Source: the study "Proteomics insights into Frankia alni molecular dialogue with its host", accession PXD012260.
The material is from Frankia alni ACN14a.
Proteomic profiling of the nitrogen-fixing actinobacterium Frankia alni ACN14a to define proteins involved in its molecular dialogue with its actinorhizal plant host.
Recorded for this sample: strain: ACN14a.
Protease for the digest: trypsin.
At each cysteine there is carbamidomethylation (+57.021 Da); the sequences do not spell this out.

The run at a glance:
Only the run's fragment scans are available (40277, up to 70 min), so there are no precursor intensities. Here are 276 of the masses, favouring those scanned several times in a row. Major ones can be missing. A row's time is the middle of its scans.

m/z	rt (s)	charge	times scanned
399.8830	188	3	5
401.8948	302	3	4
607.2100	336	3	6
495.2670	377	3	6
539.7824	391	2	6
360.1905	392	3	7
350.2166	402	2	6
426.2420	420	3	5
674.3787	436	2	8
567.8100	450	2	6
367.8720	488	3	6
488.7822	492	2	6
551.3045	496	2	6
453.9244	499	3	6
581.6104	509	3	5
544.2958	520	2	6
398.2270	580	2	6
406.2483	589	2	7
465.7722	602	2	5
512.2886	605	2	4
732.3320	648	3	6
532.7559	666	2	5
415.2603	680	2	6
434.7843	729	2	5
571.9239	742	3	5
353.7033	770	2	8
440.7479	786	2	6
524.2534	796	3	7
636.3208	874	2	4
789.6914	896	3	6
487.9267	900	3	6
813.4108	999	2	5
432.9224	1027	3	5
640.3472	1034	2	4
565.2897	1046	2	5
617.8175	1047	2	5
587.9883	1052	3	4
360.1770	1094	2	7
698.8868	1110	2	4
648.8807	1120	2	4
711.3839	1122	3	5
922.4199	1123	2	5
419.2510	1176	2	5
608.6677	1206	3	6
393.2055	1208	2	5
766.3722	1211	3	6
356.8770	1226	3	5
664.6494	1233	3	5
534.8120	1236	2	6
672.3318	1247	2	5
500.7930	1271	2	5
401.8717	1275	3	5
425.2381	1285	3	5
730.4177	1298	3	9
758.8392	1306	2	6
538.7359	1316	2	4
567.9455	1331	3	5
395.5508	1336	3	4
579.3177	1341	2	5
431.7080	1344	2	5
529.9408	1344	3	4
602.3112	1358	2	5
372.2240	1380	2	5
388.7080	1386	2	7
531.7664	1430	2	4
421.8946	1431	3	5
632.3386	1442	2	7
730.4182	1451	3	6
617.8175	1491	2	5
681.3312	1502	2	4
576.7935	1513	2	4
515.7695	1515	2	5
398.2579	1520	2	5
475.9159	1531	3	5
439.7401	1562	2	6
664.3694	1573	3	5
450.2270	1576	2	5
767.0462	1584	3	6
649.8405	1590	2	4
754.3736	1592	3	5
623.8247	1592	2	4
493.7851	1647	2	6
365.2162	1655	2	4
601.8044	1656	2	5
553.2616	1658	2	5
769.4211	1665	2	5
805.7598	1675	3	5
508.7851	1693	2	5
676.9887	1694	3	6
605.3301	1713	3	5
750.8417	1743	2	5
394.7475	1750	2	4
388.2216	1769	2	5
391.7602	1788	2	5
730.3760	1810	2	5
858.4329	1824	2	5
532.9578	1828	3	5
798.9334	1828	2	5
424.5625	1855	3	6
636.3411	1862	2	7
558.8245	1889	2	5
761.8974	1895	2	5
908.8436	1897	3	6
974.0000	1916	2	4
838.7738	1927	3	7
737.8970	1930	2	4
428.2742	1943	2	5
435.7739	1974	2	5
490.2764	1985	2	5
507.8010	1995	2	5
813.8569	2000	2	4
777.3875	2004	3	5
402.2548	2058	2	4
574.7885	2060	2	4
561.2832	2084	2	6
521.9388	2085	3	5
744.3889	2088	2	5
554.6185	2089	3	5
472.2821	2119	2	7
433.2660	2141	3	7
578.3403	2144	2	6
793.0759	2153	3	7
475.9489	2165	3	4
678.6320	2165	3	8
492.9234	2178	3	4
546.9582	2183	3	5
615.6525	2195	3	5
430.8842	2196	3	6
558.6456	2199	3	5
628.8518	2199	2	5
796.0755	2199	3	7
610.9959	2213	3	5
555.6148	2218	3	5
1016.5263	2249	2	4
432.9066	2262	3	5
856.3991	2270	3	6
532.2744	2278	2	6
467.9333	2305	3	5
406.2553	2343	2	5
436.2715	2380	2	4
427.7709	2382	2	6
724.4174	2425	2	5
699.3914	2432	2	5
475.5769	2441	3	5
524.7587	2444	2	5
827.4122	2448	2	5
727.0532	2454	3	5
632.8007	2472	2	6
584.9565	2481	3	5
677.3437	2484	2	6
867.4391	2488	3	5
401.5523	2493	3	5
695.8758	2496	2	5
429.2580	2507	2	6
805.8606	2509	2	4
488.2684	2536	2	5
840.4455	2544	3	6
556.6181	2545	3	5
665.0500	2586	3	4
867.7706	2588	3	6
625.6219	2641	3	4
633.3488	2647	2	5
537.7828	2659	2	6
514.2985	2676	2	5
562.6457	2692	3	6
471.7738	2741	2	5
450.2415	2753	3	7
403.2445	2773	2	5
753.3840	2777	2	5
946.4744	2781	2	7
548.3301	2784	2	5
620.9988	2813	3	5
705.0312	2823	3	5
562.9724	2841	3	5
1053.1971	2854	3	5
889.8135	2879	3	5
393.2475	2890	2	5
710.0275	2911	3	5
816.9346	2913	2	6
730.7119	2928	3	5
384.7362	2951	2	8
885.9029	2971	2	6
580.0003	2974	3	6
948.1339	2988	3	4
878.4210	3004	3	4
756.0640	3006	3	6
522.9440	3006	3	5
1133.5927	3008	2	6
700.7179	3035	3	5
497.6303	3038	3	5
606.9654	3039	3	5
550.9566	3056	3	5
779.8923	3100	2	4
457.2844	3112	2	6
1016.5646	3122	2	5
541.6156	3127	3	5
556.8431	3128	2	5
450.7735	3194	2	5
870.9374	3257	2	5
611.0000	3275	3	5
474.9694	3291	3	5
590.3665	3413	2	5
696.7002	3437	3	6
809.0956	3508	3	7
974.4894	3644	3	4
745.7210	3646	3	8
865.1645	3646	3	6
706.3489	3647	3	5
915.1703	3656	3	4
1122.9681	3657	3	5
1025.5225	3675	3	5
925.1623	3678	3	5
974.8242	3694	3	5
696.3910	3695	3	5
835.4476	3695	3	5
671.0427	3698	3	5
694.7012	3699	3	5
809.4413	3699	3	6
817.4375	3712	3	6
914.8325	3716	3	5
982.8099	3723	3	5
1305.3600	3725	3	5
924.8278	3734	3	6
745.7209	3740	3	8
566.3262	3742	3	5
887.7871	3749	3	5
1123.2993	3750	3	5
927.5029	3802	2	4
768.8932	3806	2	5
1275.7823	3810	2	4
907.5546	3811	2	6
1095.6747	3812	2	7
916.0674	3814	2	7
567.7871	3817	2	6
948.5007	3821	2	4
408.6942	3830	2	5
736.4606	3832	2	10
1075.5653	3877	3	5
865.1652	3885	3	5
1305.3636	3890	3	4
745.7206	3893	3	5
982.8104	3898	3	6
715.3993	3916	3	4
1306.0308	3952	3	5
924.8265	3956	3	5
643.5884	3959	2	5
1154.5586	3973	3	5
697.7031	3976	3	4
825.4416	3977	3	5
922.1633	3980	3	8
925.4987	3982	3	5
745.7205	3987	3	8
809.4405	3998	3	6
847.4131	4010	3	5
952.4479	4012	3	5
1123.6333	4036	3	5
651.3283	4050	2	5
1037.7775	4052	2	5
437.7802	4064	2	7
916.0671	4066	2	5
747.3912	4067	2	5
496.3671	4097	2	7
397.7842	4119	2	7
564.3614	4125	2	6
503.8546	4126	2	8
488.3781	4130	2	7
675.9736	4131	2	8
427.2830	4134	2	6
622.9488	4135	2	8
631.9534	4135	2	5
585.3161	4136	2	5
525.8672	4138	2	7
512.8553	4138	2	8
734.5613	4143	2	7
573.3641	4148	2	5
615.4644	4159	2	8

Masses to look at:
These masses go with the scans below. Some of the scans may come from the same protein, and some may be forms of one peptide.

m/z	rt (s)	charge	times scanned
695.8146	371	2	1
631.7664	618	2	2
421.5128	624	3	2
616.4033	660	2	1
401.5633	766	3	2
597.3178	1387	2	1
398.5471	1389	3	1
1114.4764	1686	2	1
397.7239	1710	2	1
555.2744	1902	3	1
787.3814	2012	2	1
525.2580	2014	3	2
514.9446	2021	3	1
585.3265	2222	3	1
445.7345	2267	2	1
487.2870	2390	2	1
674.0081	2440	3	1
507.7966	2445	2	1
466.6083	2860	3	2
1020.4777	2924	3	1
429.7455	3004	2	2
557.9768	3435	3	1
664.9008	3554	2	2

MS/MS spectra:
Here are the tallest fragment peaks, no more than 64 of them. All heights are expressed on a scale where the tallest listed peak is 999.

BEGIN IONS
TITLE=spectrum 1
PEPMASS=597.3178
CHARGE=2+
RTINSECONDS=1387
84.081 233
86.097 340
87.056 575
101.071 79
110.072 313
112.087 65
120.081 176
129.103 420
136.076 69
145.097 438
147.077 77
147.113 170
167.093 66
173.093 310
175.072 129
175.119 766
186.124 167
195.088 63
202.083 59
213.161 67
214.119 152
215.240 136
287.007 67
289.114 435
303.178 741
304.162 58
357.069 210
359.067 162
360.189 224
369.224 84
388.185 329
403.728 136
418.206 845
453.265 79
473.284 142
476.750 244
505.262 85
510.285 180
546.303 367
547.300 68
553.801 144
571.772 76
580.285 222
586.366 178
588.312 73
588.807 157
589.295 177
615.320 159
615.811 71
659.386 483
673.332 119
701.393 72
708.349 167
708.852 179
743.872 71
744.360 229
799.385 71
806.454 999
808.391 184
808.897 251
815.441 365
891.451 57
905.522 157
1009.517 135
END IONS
Interpretation: SSNVFLKN[Deamidated]GAR
P(correct): 0.98
Assigned peaks: {"84.08": "Imm-K-NH3", "86.10": "Imm-L/I", "87.06": "Imm-N", "112.09": "Imm-R-NH3", "120.08": "Imm-F", "147.08": "a2", "175.07": "b2", "175.12": "y1", "186.12": "int. NV-CO", "202.08": "int. SN", "214.12": "int. NV", "289.11": "b3", "303.18": "y3", "360.19": "a4", "388.19": "b4", "403.73": "y7^2", "418.21": "y4", "453.27": "y8^2", "510.29": "y9^2", "546.30": "y5", "553.80": "y10^2", "588.31": "precursor-H2O^2", "588.81": "precursor-NH3^2", "659.39": "y6", "806.45": "y7", "891.45": "b8", "905.52": "y8"}

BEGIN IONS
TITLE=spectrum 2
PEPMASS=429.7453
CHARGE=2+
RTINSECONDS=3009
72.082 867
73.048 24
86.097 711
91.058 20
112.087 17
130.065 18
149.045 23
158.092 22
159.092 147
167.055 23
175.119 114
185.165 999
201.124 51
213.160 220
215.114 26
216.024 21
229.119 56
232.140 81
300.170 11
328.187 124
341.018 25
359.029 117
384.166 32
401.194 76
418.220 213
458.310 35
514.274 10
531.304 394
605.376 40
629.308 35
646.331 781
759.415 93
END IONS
Interpretation: VLDLWGR
P(correct): 0.99
Assigned peaks: {"72.08": "Imm-V", "86.10": "Imm-L/I", "112.09": "Imm-R-NH3", "158.09": "y1-NH3", "159.09": "Imm-W", "175.12": "y1", "185.17": "a2", "201.12": "int. LD-CO", "213.16": "b2", "215.11": "y2-NH3", "229.12": "int. LD", "232.14": "y2", "300.17": "int. LW", "328.19": "b3", "401.19": "y3-NH3", "418.22": "y3", "514.27": "y4-NH3", "531.30": "y4", "629.31": "y5-NH3", "646.33": "y5", "759.42": "y6"}

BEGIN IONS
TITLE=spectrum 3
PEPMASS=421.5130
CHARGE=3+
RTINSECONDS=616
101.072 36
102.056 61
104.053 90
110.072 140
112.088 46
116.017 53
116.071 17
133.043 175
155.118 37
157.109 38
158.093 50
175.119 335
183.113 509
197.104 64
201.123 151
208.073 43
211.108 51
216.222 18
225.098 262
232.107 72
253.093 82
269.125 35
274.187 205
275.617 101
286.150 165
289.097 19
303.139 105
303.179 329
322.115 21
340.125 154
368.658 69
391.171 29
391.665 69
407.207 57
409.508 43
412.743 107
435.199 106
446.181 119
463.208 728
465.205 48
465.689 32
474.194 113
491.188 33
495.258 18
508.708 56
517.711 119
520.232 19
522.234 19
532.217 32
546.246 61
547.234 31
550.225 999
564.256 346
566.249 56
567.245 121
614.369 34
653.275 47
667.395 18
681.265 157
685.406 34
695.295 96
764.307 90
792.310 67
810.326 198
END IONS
Interpretation: EVSHDMTCQR
P(correct): 0.99
Assigned peaks: {"101.07": "Imm-Q", "102.06": "a1", "104.05": "Imm-M", "110.07": "Imm-H", "112.09": "Imm-R-NH3", "133.04": "Imm-C(cam)", "157.11": "y1-H2O", "158.09": "y1-NH3", "175.12": "y1", "197.10": "int. SH-CO", "201.12": "a2", "211.11": "b2-H2O", "225.10": "int. SH", "232.11": "y3^2", "253.09": "int. HD", "275.62": "b5-H2O^2", "286.15": "y2-NH3", "289.10": "int. CQ", "303.18": "y2", "322.12": "int. SHD-H2O", "340.13": "int. SHD", "391.67": "b7-H2O^2", "435.20": "b4-H2O", "446.18": "y3-NH3", "463.21": "y3", "474.19": "y7^2", "508.71": "y8-H2O^2", "517.71": "y8^2", "546.25": "y4-H2O", "547.23": "y4-NH3", "550.23": "b5-H2O", "564.26": "y4", "567.25": "y9^2", "681.27": "b6-H2O", "695.30": "y5", "792.31": "y6-H2O", "810.33": "y6"}

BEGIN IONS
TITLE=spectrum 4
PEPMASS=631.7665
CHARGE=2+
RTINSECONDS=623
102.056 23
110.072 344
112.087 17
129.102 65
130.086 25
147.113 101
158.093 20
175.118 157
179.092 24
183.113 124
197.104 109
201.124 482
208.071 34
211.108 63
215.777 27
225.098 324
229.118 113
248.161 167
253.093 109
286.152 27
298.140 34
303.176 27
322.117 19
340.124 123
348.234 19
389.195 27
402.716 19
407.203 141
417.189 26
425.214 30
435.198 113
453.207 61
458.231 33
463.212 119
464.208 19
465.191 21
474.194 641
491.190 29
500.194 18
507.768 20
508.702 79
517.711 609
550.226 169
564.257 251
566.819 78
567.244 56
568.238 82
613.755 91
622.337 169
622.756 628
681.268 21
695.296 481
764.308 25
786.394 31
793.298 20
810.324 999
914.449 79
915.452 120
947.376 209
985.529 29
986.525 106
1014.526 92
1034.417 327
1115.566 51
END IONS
The same neutral mass as scan 3, in a different charge state and at about the same time. The peaks in common include that scan's y2, y3, y4, y5, y6, y7^2, y8^2 and y9^2.
Interpretation: EVSHDMTCQR
P(correct): 0.99
Assigned peaks: {"102.06": "a1", "110.07": "Imm-H", "112.09": "Imm-R-NH3", "158.09": "y1-NH3", "175.12": "y1", "197.10": "int. SH-CO", "201.12": "a2", "211.11": "b2-H2O", "225.10": "int. SH", "229.12": "b2", "253.09": "int. HD", "286.15": "y2-NH3", "298.14": "b3-H2O", "303.18": "y2", "322.12": "int. SHD-H2O", "340.12": "int. SHD", "425.21": "a4", "435.20": "b4-H2O", "453.21": "b4", "463.21": "y3", "465.19": "y7-H2O^2", "474.19": "y7^2", "508.70": "y8-H2O^2", "517.71": "y8^2", "550.23": "b5-H2O", "564.26": "y4", "567.24": "y9^2", "568.24": "b5", "622.76": "precursor-H2O^2", "681.27": "b6-H2O", "695.30": "y5", "793.30": "y6-NH3", "810.32": "y6", "947.38": "y7", "1034.42": "y8"}

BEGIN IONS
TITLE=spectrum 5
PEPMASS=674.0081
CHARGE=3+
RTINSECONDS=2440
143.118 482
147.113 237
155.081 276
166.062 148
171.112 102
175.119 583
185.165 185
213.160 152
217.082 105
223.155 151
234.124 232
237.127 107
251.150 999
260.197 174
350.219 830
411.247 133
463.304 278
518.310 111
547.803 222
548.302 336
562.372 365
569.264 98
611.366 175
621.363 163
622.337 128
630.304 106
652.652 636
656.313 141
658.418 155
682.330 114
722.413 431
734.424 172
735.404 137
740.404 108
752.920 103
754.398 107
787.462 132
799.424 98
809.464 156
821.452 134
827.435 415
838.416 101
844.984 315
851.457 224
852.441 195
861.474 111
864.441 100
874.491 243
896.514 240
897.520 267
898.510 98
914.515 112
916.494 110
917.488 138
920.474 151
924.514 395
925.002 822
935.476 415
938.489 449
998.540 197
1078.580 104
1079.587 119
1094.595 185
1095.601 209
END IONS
Interpretation: LHVIVGDSNM[Oxidation]SETTM[Oxidation]LLK
P(correct): 0.99
Assigned peaks: {"147.11": "y1", "223.16": "a2", "251.15": "b2", "260.20": "y2", "350.22": "b3", "463.30": "b4", "562.37": "b5", "621.36": "y5", "658.42": "y6-CH4SO", "722.41": "y6", "734.42": "b7", "787.46": "y7-CH4SO", "821.45": "b8", "851.46": "y7", "874.49": "y8-CH4SO", "917.49": "b9-H2O", "920.47": "y8-H2O", "938.49": "y8"}
Likely also present: GICALRPGVPGLSETVHVR, 3+, precursor 673.37. Ions: b2 171.11, y1 175.12, y3 411.25, y5 611.37, y6 740.40, y7 827.44, b9 924.51, b11 1078.58, y10 1094.60

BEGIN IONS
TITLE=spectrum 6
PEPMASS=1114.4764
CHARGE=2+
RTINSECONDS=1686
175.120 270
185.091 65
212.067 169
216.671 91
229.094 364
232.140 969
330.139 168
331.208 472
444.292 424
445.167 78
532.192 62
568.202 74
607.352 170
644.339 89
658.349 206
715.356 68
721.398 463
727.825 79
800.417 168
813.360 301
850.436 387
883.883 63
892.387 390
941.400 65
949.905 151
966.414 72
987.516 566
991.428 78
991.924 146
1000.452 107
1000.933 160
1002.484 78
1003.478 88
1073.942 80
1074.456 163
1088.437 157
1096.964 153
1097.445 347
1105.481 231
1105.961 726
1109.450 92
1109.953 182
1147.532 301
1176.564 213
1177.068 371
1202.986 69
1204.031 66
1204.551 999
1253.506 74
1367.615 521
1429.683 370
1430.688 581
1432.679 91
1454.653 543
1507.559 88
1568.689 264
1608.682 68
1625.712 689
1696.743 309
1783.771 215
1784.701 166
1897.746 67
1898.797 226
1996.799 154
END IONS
Interpretation: NNTDSAGNSYGCHENYLVGR
P(correct): 0.99
Assigned peaks: {"175.12": "y1", "212.07": "b2-NH3", "229.09": "b2", "232.14": "y2", "330.14": "b3", "331.21": "y3", "444.29": "y4", "445.17": "b4", "532.19": "b5", "607.35": "y5", "721.40": "y6", "727.83": "y12^2", "813.36": "y14^2", "850.44": "y7", "883.88": "y16-NH3^2", "892.39": "y16^2", "941.40": "y17-NH3^2", "949.91": "y17^2", "987.52": "y8", "991.43": "y18-H2O^2", "991.92": "y18-NH3^2", "1105.48": "precursor-H2O^2", "1105.96": "precursor-NH3^2", "1147.53": "y9", "1204.55": "y10", "1367.62": "y11", "1454.65": "y12", "1507.56": "b14", "1568.69": "y13", "1608.68": "y14-NH3", "1625.71": "y14", "1696.74": "y15", "1783.77": "y16", "1897.75": "b17", "1898.80": "y17", "1996.80": "b18"}

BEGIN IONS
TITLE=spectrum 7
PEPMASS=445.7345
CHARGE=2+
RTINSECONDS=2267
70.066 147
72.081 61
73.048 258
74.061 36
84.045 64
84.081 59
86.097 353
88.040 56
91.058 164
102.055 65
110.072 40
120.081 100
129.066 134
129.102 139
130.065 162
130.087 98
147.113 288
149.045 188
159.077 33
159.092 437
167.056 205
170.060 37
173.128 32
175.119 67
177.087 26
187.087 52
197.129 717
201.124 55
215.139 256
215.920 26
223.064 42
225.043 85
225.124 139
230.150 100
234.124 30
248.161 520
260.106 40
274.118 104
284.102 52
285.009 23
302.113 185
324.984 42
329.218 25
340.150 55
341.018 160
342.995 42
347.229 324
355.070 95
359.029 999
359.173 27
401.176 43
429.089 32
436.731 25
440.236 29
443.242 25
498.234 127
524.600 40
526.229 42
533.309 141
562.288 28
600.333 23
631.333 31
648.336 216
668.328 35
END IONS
Interpretation: EIDWVTK
P(correct): 0.98
Assigned peaks: {"72.08": "Imm-V", "74.06": "Imm-T", "84.05": "Imm-E-H2O", "84.08": "Imm-K-NH3", "86.10": "Imm-L/I", "88.04": "Imm-D", "102.06": "a1", "129.10": "y1-H2O", "130.09": "y1-NH3", "147.11": "y1", "159.09": "Imm-W", "215.14": "a2", "225.12": "b2-H2O", "230.15": "y2-H2O", "248.16": "y2", "329.22": "y3-H2O", "340.15": "b3-H2O", "347.23": "y3", "436.73": "precursor-H2O^2", "526.23": "b4-H2O", "533.31": "y4", "648.34": "y5"}

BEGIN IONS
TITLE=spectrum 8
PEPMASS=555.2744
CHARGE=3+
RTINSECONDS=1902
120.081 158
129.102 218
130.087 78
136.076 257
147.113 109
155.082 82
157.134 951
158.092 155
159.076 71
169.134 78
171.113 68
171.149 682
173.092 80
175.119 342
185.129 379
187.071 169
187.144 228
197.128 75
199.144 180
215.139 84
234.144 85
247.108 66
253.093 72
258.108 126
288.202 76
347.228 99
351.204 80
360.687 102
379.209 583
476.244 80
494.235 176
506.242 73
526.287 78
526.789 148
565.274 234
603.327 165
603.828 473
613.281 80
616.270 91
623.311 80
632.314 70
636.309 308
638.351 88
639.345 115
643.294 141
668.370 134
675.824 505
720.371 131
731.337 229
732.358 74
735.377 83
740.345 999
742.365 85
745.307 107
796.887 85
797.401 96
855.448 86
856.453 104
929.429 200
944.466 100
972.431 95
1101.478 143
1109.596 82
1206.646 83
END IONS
Interpretation: ALESQRDEVAADFGR
P(correct): 0.99
Assigned peaks: {"120.08": "Imm-F", "157.13": "a2", "158.09": "y1-NH3", "159.08": "int. AD-CO", "171.11": "int. VA", "175.12": "y1", "185.13": "b2", "187.07": "int. AD", "258.11": "int. AAD", "379.21": "y3", "494.24": "y4", "506.24": "b9-NH3^2", "565.27": "y5", "632.31": "y11^2", "636.31": "y6", "675.82": "y12^2", "731.34": "y13-H2O^2", "735.38": "y7", "740.35": "y13^2", "796.89": "y14^2", "929.43": "b8"}

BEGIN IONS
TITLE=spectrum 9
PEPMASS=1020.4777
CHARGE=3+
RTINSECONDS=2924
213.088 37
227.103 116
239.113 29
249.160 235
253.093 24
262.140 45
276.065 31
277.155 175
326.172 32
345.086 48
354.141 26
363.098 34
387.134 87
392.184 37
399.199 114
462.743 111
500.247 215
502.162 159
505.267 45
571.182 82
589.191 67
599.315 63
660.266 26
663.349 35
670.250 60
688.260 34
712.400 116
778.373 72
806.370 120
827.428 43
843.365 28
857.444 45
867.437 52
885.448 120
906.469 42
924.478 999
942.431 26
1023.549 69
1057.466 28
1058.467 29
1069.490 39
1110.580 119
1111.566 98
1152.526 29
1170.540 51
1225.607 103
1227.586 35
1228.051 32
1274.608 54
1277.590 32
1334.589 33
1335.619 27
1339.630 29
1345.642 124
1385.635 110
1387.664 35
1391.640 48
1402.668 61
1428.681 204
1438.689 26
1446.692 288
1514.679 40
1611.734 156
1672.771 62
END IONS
Interpretation: LYLDVGSHPEYATPECDSVPDLVTHDK via the M+2 peak
P(correct): 0.99
Assigned peaks: {"213.09": "int. PD", "227.10": "int. PE", "239.11": "int. TH", "249.16": "a2", "253.09": "int. HD", "262.14": "y2", "276.07": "int. CD", "277.16": "b2", "326.17": "int. PDL", "345.09": "int. CDS-H2O", "354.14": "int. THD", "363.10": "int. CDS", "387.13": "int. PEC", "392.18": "int. YLD", "399.20": "y3", "462.74": "y8^2", "500.25": "y4", "502.16": "int. PECD", "505.27": "b4", "589.19": "int. PECDS", "599.32": "y5", "663.35": "int. PDLVTH", "688.26": "int. PECDSV", "712.40": "y6", "806.37": "y14^2", "827.43": "y7", "867.44": "b8-H2O", "885.45": "b8", "906.47": "y8-H2O", "924.48": "y8", "1023.55": "y9", "1058.47": "b19-H2O^2", "1110.58": "y10", "1225.61": "y11", "1274.61": "b11", "1334.59": "y24^2", "1345.64": "b12", "1385.64": "y12", "1428.68": "b13-H2O", "1446.69": "b13", "1514.68": "y13", "1611.73": "y14"}

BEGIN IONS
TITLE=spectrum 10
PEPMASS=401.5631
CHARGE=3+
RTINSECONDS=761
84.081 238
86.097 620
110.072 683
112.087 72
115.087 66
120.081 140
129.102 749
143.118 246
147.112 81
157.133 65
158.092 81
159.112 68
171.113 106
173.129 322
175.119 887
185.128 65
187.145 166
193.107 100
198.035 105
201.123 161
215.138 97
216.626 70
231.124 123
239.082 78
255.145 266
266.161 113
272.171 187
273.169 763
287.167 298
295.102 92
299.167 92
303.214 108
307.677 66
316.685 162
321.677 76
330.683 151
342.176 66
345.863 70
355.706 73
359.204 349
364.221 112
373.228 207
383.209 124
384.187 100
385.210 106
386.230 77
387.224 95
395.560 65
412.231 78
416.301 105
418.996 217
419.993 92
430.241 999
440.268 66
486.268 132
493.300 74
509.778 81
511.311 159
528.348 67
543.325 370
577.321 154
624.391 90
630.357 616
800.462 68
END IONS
Interpretation: HKHGLSLASPR
P(correct): 0.99
Assigned peaks: {"84.08": "Imm-K-NH3", "86.10": "Imm-L/I", "110.07": "Imm-H", "112.09": "Imm-R-NH3", "143.12": "int. GL-CO", "157.13": "int. LA-CO", "158.09": "y1-NH3", "171.11": "int. GL", "173.13": "int. LS-CO", "175.12": "y1", "185.13": "int. LA", "193.11": "b3-H2O^2", "201.12": "int. LS", "255.15": "y2-NH3", "266.16": "b2", "272.17": "y2", "287.17": "b5^2", "321.68": "b6-H2O^2", "330.68": "b6^2", "342.18": "y3-NH3", "359.20": "y3", "385.21": "b3-H2O", "387.22": "b7^2", "395.56": "precursor-H2O^3", "412.23": "y4-H2O", "430.24": "y4", "543.33": "y5", "630.36": "y6", "800.46": "y8"}

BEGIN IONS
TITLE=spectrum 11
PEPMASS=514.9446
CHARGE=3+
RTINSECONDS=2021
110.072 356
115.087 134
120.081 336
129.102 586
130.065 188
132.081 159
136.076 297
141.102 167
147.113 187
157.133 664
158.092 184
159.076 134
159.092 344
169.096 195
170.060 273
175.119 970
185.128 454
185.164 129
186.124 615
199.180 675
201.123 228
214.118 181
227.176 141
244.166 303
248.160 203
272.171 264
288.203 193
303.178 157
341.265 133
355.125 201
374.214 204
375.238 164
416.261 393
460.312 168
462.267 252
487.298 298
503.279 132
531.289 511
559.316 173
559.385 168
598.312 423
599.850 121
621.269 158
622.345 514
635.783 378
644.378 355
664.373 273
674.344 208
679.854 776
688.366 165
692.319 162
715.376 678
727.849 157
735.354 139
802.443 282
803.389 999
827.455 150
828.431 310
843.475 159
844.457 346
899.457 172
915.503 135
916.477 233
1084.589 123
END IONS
Interpretation: LAN[Deamidated]GREVSALDIQR
P(correct): 0.99
Assigned peaks: {"157.13": "a2", "158.09": "y1-NH3", "175.12": "y1", "185.13": "b2", "303.18": "y2", "416.26": "y3", "531.29": "y4", "622.35": "y11^2", "644.38": "y5", "679.85": "y12^2", "715.38": "y13^2", "802.44": "y7", "899.46": "b9"}

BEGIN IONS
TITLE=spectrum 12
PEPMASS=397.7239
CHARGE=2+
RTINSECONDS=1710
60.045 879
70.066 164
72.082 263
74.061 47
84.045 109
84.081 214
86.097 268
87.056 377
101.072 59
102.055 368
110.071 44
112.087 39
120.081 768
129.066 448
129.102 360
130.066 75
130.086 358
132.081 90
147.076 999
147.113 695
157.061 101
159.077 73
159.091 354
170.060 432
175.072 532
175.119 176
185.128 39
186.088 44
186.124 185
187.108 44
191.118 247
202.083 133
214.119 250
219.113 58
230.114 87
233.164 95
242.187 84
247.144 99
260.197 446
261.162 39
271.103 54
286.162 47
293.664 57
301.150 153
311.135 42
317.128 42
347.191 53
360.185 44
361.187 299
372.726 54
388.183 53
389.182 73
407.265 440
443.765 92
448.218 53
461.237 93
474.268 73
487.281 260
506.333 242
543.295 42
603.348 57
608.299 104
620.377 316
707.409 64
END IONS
Relative to scan 1, the neutral mass is about 399.19 Da lighter. Recurring here: that scan's b2 and b4. Moved by the same mass: that scan's y5 to 147.11 (y1 here), y6 to 260.20 (y2 here), y7 to 407.27 (y3 here), y8 to 506.33 (y4 here).
Interpretation: SSNVFLK
P(correct): 0.99
Assigned peaks: {"60.05": "a1", "72.08": "Imm-V", "84.08": "Imm-K-NH3", "86.10": "Imm-L/I", "87.06": "Imm-N", "120.08": "Imm-F", "129.10": "y1-H2O", "130.09": "y1-NH3", "147.08": "a2", "147.11": "y1", "157.06": "b2-H2O", "175.07": "b2", "186.12": "int. NV-CO", "202.08": "int. SN", "214.12": "int. NV", "233.16": "int. FL-CO", "242.19": "y2-H2O", "247.14": "int. VF", "260.20": "y2", "261.16": "int. FL", "271.10": "b3-H2O", "301.15": "int. SNV", "360.19": "a4", "361.19": "int. NVF", "388.18": "b4", "407.27": "y3", "448.22": "int. SNVF", "474.27": "int. NVFL", "506.33": "y4", "603.35": "y5-NH3", "620.38": "y5", "707.41": "y6"}

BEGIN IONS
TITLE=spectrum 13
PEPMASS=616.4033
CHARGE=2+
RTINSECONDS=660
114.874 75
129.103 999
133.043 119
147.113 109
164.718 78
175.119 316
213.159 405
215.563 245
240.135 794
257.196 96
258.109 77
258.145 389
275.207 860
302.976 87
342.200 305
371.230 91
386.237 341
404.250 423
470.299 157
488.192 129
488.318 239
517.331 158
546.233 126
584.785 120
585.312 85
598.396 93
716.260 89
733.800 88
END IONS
Interpretation: none found

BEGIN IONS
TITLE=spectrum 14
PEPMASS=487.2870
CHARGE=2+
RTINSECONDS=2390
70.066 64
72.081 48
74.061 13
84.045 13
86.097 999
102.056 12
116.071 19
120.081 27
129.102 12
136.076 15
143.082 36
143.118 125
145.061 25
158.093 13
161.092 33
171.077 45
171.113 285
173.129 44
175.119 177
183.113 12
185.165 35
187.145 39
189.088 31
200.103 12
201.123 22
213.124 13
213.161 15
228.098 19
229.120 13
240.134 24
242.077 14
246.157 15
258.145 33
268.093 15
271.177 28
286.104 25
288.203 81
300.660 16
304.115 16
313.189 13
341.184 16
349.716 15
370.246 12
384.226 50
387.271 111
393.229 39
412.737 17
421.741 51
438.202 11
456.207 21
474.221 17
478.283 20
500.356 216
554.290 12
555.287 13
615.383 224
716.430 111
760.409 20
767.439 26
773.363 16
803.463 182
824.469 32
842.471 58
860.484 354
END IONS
Interpretation: LGSTDLVLR
P(correct): 0.99
Assigned peaks: {"72.08": "Imm-V", "74.06": "Imm-T", "86.10": "Imm-L/I", "143.12": "a2", "145.06": "int. GS", "158.09": "y1-NH3", "161.09": "int. ST-CO", "171.08": "int. ST-H2O", "171.11": "b2", "175.12": "y1", "185.17": "int. LV-CO", "189.09": "int. ST", "201.12": "int. DL-CO", "213.16": "int. LV", "229.12": "int. DL", "240.13": "b3-H2O", "258.15": "b3", "271.18": "y2-NH3", "286.10": "int. STD-H2O", "288.20": "y2", "304.12": "int. STD", "341.18": "b4-H2O", "349.72": "y6-H2O^2", "370.25": "y3-NH3", "387.27": "y3", "393.23": "y7-H2O^2", "421.74": "y8-H2O^2", "456.21": "b5-H2O", "474.22": "b5", "478.28": "precursor-H2O^2", "500.36": "y4", "615.38": "y5", "716.43": "y6", "803.46": "y7", "842.47": "y8-H2O", "860.48": "y8"}

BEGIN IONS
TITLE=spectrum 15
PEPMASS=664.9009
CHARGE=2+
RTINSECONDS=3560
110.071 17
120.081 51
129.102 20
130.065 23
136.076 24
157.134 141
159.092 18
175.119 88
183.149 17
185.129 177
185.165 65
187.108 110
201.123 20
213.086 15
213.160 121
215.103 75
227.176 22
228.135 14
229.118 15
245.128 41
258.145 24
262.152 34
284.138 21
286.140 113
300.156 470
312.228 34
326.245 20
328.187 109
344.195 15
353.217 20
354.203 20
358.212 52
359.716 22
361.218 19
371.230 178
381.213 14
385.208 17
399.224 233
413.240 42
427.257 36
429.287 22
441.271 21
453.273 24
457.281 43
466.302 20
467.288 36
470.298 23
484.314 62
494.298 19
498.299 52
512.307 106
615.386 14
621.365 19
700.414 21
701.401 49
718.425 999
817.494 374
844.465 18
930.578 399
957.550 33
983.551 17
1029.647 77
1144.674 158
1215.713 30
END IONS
Interpretation: LADVLVPFLVSR
P(correct): 0.99
Assigned peaks: {"120.08": "Imm-F", "157.13": "a2", "175.12": "y1", "185.13": "b2", "185.17": "int. VL-CO", "187.11": "int. VS", "213.16": "int. VL", "215.10": "int. DV", "245.13": "y2-NH3", "262.15": "y2", "286.14": "int. ADV", "300.16": "b3", "312.23": "int. VLV", "328.19": "int. DVL", "344.20": "y3-NH3", "358.21": "int. PFL", "359.72": "y6^2", "361.22": "y3", "371.23": "a4", "381.21": "b4-H2O", "399.22": "b4", "427.26": "int. DVLV", "457.28": "y4-NH3", "484.31": "a5", "494.30": "b5-H2O", "512.31": "b5", "700.41": "y6-H2O", "701.40": "y6-NH3", "718.43": "y6", "817.49": "y7", "930.58": "y8", "1029.65": "y9", "1144.67": "y10", "1215.71": "y11"}

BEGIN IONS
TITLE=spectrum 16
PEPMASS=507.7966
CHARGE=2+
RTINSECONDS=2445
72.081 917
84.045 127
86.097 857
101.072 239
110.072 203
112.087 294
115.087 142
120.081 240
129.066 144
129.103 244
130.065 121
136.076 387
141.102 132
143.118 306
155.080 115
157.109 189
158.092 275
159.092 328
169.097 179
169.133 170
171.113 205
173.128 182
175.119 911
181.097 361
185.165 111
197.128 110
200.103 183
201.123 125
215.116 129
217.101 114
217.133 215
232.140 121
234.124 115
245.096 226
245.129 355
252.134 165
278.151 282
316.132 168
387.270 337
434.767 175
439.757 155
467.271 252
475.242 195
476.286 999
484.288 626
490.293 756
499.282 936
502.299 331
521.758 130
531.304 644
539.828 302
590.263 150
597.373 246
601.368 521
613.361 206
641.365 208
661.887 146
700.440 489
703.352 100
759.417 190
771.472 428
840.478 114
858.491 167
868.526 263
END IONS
Relative to scan 2, the neutral mass is about 156.10 Da heavier. The peaks in common include that scan's y1, y2, y4 and y6. Moved by the same mass: that scan's b3 to 484.29 (b4 here).
Interpretation: RVLDLWGR
P(correct): 0.99
Assigned peaks: {"72.08": "Imm-V", "86.10": "Imm-L/I", "112.09": "Imm-R-NH3", "157.11": "y1-H2O", "158.09": "y1-NH3", "159.09": "Imm-W", "175.12": "y1", "215.12": "y2-NH3", "232.14": "y2", "484.29": "b4", "499.28": "precursor-NH3^2", "531.30": "y4", "597.37": "b5", "759.42": "y6", "840.48": "b7", "858.49": "y7"}
Likely also present: M[Oxidation]PAVVDLVR, 2+, precursor 508.28. Ions: b2 245.10, b3 316.13, y3 387.27, y4 502.30, y5 601.37, y6 700.44, y7 771.47, y8 868.53

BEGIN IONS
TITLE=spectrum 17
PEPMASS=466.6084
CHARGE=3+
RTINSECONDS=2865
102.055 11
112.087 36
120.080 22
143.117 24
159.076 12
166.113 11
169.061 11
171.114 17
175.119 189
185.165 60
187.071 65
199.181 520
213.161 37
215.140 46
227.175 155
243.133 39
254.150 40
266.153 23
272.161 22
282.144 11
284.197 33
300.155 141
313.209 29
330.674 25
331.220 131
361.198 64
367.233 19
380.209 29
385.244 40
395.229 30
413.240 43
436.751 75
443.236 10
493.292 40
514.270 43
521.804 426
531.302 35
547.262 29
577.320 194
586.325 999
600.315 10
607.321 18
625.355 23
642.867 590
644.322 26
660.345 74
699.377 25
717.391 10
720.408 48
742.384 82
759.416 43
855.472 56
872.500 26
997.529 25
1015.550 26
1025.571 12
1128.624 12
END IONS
Interpretation: ILEGLLVEAERR
P(correct): 0.99
Assigned peaks: {"102.06": "Imm-E", "112.09": "Imm-R-NH3", "143.12": "int. GL-CO", "159.08": "int. EG-CO", "166.11": "y2^2", "169.06": "int. EG-H2O", "171.11": "int. GL", "175.12": "y1", "185.17": "int. LV-CO", "187.07": "int. EG", "199.18": "a2", "213.16": "int. LV", "215.14": "int. LE-CO", "227.18": "b2", "243.13": "int. LE", "266.15": "y4^2", "282.14": "int. LEG-H2O", "284.20": "int. GLL", "300.16": "int. LEG", "313.21": "y2-H2O", "330.67": "y5^2", "331.22": "y2", "380.21": "y6^2", "385.24": "a4", "395.23": "b4-H2O", "413.24": "b4", "436.75": "y7^2", "443.24": "y3-NH3", "493.29": "y8^2", "514.27": "y4-NH3", "521.80": "y9^2", "531.30": "y4", "577.32": "y10-H2O^2", "586.33": "y10^2", "642.87": "y11^2", "660.35": "y5", "742.38": "y6-NH3", "759.42": "y6", "855.47": "y7-NH3", "872.50": "y7", "1025.57": "y9-NH3"}

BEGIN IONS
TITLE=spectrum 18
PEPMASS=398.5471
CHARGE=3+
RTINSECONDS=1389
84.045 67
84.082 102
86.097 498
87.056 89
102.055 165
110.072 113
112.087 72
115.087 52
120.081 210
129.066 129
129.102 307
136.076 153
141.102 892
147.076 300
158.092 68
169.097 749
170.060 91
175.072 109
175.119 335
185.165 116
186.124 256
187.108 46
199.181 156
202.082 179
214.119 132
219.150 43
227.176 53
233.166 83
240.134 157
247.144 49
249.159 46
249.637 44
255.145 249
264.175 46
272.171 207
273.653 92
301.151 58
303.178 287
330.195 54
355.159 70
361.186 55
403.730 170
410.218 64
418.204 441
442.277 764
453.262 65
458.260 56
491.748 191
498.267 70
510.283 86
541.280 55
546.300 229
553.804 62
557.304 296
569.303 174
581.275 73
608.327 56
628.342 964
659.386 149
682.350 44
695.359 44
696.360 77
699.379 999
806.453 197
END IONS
Same neutral mass as scan 1, at another charge and at about the same time. The peaks in common include that scan's y4, y5, y6, y7, y7^2, y8^2, y9^2 and y10^2.
Interpretation: SSNVFLKN[Deamidated]GAR
P(correct): 0.99
Assigned peaks: {"84.08": "Imm-K-NH3", "86.10": "Imm-L/I", "87.06": "Imm-N", "112.09": "Imm-R-NH3", "120.08": "Imm-F", "147.08": "a2", "158.09": "y1-NH3", "175.07": "b2", "175.12": "y1", "273.65": "y5^2", "301.15": "int. SNV", "303.18": "y3", "330.20": "y6^2", "361.19": "int. NVF", "403.73": "y7^2", "418.20": "y4", "453.26": "y8^2", "510.28": "y9^2", "546.30": "y5", "553.80": "y10^2", "659.39": "y6", "806.45": "y7"}

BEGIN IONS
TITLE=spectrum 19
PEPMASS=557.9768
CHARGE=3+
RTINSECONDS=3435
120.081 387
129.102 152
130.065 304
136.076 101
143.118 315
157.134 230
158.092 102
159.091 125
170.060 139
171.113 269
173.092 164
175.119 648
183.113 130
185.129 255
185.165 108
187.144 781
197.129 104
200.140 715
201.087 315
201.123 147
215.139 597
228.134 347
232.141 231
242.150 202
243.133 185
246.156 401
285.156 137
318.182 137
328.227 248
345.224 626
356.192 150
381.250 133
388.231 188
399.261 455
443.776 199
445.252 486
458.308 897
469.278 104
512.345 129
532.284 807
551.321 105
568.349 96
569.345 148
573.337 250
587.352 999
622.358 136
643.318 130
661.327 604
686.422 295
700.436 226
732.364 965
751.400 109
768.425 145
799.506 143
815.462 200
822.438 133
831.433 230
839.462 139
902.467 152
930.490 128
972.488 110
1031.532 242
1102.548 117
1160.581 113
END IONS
Interpretation: TLLAIETDDLELVAR
P(correct): 0.99
Assigned peaks: {"143.12": "int. VA-CO", "157.13": "int. LA-CO", "158.09": "y1-NH3", "171.11": "int. VA", "175.12": "y1", "185.13": "int. LA", "187.14": "a2", "197.13": "b2-H2O", "215.14": "b2", "243.13": "int. IE", "246.16": "y2", "328.23": "b3", "345.22": "y3", "381.25": "b4-H2O", "399.26": "b4", "458.31": "y4", "512.35": "b5", "569.35": "y5-H2O", "587.35": "y5", "700.44": "y6", "815.46": "y7", "930.49": "y8", "972.49": "b9", "1031.53": "y9", "1160.58": "y10"}
Likely also present: NLGALVAEAVAESGGVGR, 3+, precursor 557.30. Ions: b2 228.13, y2 232.14, b3 285.16, b4 356.19, y4 388.23, y5 445.25, b5 469.28, y6 532.28, b6 568.35, y7 661.33, y8 732.36, b8 768.43, y9 831.43, b9 839.46, y10 902.47, y12 1102.55

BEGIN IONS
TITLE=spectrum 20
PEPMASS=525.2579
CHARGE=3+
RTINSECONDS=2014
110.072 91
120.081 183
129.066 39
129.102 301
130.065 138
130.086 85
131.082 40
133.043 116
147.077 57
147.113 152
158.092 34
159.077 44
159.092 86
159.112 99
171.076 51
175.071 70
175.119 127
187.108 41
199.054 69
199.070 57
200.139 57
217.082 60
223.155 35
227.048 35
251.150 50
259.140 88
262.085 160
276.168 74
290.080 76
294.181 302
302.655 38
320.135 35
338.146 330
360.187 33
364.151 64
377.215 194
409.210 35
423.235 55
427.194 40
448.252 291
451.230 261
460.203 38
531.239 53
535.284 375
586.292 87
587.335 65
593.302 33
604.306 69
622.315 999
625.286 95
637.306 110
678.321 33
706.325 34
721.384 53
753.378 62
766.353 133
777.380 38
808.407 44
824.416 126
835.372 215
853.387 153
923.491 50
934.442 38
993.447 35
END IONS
Interpretation: AEHIWESVSSATTR
P(correct): 0.99
Assigned peaks: {"110.07": "Imm-H", "131.08": "int. SA-CO", "147.08": "int. SS-CO", "158.09": "y1-NH3", "159.08": "int. SA", "159.09": "Imm-W", "159.11": "int. SV-CO", "175.07": "int. SS", "175.12": "y1", "187.11": "int. SV", "199.07": "int. ES-H2O", "217.08": "int. ES", "223.16": "int. HI-CO", "251.15": "int. HI", "259.14": "y2-NH3", "276.17": "y2", "302.66": "y6-H2O^2", "320.14": "b3-H2O", "338.15": "b3", "360.19": "y3-NH3", "377.22": "y3", "423.24": "a4", "427.19": "b7^2", "448.25": "y4", "451.23": "b4", "535.28": "y5", "604.31": "y6-H2O", "622.32": "y6", "637.31": "b5", "721.38": "y7", "766.35": "b6", "835.37": "b7-H2O", "853.39": "b7", "934.44": "b8-H2O"}

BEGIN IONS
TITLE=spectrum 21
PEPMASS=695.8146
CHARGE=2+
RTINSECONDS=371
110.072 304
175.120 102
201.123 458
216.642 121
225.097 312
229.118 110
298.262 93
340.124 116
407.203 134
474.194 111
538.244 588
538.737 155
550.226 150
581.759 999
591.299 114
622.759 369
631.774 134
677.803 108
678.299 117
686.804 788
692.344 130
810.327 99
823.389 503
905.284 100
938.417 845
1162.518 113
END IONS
Relative to scan 4, the neutral mass is about 128.10 Da heavier. The peaks in common include scan 4's b2. Moved by the same mass, divided by the ion's charge: that scan's y3 to 591.30 (y4 here), y4 to 692.34 (y5 here), y5 to 823.39 (y6 here), y6 to 938.42 (y7 here), y7^2 to 538.24 (y8^2 here).
Interpretation: EVSHDMTCQRK
P(correct): 0.99
Assigned peaks: {"110.07": "Imm-H", "201.12": "a2", "225.10": "int. SH", "229.12": "b2", "340.12": "int. SHD", "538.24": "y8^2", "550.23": "b5-H2O", "581.76": "y9^2", "591.30": "y4", "622.76": "b10^2", "686.80": "precursor-H2O^2", "692.34": "y5", "823.39": "y6", "938.42": "y7", "1162.52": "y9"}

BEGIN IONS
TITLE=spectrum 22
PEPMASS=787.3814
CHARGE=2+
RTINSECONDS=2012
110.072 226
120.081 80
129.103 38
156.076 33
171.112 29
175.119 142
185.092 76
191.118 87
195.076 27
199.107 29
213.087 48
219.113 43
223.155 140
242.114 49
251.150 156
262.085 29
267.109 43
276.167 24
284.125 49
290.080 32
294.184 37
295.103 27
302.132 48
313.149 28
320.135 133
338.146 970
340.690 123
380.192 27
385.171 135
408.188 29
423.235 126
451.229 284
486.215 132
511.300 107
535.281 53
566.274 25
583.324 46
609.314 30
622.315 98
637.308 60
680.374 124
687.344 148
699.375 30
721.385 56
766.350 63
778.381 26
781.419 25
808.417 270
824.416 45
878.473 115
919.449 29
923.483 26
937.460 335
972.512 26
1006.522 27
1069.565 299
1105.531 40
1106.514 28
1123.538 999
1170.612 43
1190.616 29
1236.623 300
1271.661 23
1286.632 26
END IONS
The same neutral mass as scan 20, at another charge and at about the same time. The peaks in common include that scan's b4, b5, b6, y1, y2, y5, y6 and y7.
Interpretation: AEHIWESVSSATTR
P(correct): 0.99
Assigned peaks: {"110.07": "Imm-H", "175.12": "y1", "223.16": "int. HI-CO", "251.15": "int. HI", "267.11": "int. EH", "276.17": "y2", "320.14": "b3-H2O", "338.15": "b3", "380.19": "int. EHI", "423.24": "a4", "451.23": "b4", "535.28": "y5", "566.27": "int. EHIW", "609.31": "a5", "622.32": "y6", "637.31": "b5", "687.34": "y12^2", "721.39": "y7", "766.35": "b6", "778.38": "precursor-H2O^2", "808.42": "y8", "919.45": "y9-H2O", "937.46": "y9", "1105.53": "y10-H2O", "1106.51": "y10-NH3", "1123.54": "y10", "1236.62": "y11"}

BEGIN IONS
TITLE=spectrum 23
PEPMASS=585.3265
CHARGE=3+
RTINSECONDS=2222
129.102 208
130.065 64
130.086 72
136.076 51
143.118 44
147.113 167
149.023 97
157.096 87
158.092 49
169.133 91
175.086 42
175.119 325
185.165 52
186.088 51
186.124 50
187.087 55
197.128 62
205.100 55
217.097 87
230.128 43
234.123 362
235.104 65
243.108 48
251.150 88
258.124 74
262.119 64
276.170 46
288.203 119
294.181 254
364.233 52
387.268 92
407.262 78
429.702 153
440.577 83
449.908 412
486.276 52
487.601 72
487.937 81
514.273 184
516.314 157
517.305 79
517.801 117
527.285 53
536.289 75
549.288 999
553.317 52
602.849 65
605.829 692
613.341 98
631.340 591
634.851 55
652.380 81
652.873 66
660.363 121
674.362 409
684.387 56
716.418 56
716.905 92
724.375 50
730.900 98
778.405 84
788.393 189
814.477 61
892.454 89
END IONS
Interpretation: RLREEGIAGDIHLFK
P(correct): 0.90
Assigned peaks: {"129.10": "y1-H2O", "130.09": "y1-NH3", "147.11": "y1", "276.17": "y2-H2O", "294.18": "y2", "364.23": "int. IHL", "407.26": "y3", "527.29": "y10-NH3^2", "549.29": "b10^2", "605.83": "b11^2", "674.36": "b12^2", "724.38": "b6-NH3", "730.90": "b13^2"}

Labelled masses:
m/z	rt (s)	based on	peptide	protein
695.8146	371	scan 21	EVSHDMTCQRK	pafA
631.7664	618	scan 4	EVSHDMTCQR	pafA
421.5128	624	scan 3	EVSHDMTCQR	pafA
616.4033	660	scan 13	unassigned	-
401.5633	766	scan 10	HKHGLSLASPR	pafA
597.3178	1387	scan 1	SSNVFLKN[Deamidated]GAR	pafA
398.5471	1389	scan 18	SSNVFLKN[Deamidated]GAR	pafA
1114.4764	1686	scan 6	NNTDSAGNSYGCHENYLVGR	pafA
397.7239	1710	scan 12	SSNVFLK	pafA
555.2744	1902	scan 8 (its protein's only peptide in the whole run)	ALESQRDEVAADFGR	TetR-family transcriptional regulator (Partial match) (Q0RK07) (rests on one peptide)
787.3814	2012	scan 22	AEHIWESVSSATTR	pafA
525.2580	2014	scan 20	AEHIWESVSSATTR	pafA
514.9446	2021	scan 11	LAN[Deamidated]GREVSALDIQR	pafA
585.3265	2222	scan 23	RLREEGIAGDIHLFK	pafA
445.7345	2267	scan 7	EIDWVTK	pafA
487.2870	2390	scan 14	LGSTDLVLR	pafA
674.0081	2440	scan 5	LHVIVGDSNM[Oxidation]SETTM[Oxidation]LLK	pafA
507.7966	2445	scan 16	RVLDLWGR	pafA
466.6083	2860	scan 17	ILEGLLVEAERR	pafA
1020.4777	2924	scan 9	LYLDVGSHPEYATPECDSVPDLVTHDK via the M+2 peak	pafA
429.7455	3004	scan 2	VLDLWGR	pafA
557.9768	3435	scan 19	TLLAIETDDLELVAR	pafA
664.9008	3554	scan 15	LADVLVPFLVSR	pafA

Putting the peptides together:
- Scans 1, 2, 3, 4, 5, 6, 7, 9, 10, 11, 12, 14, 15, 16, 17, 18, 19, 20, 21, 22 and 23: 18 peptides of Pup--protein ligase (pafA, Q0RLT2). These scans cover residues 43-80, 85-130, 137-148, 172-185, 206-232, 254-264, 267-280, 301-330 and 339-349 of its 452 residues.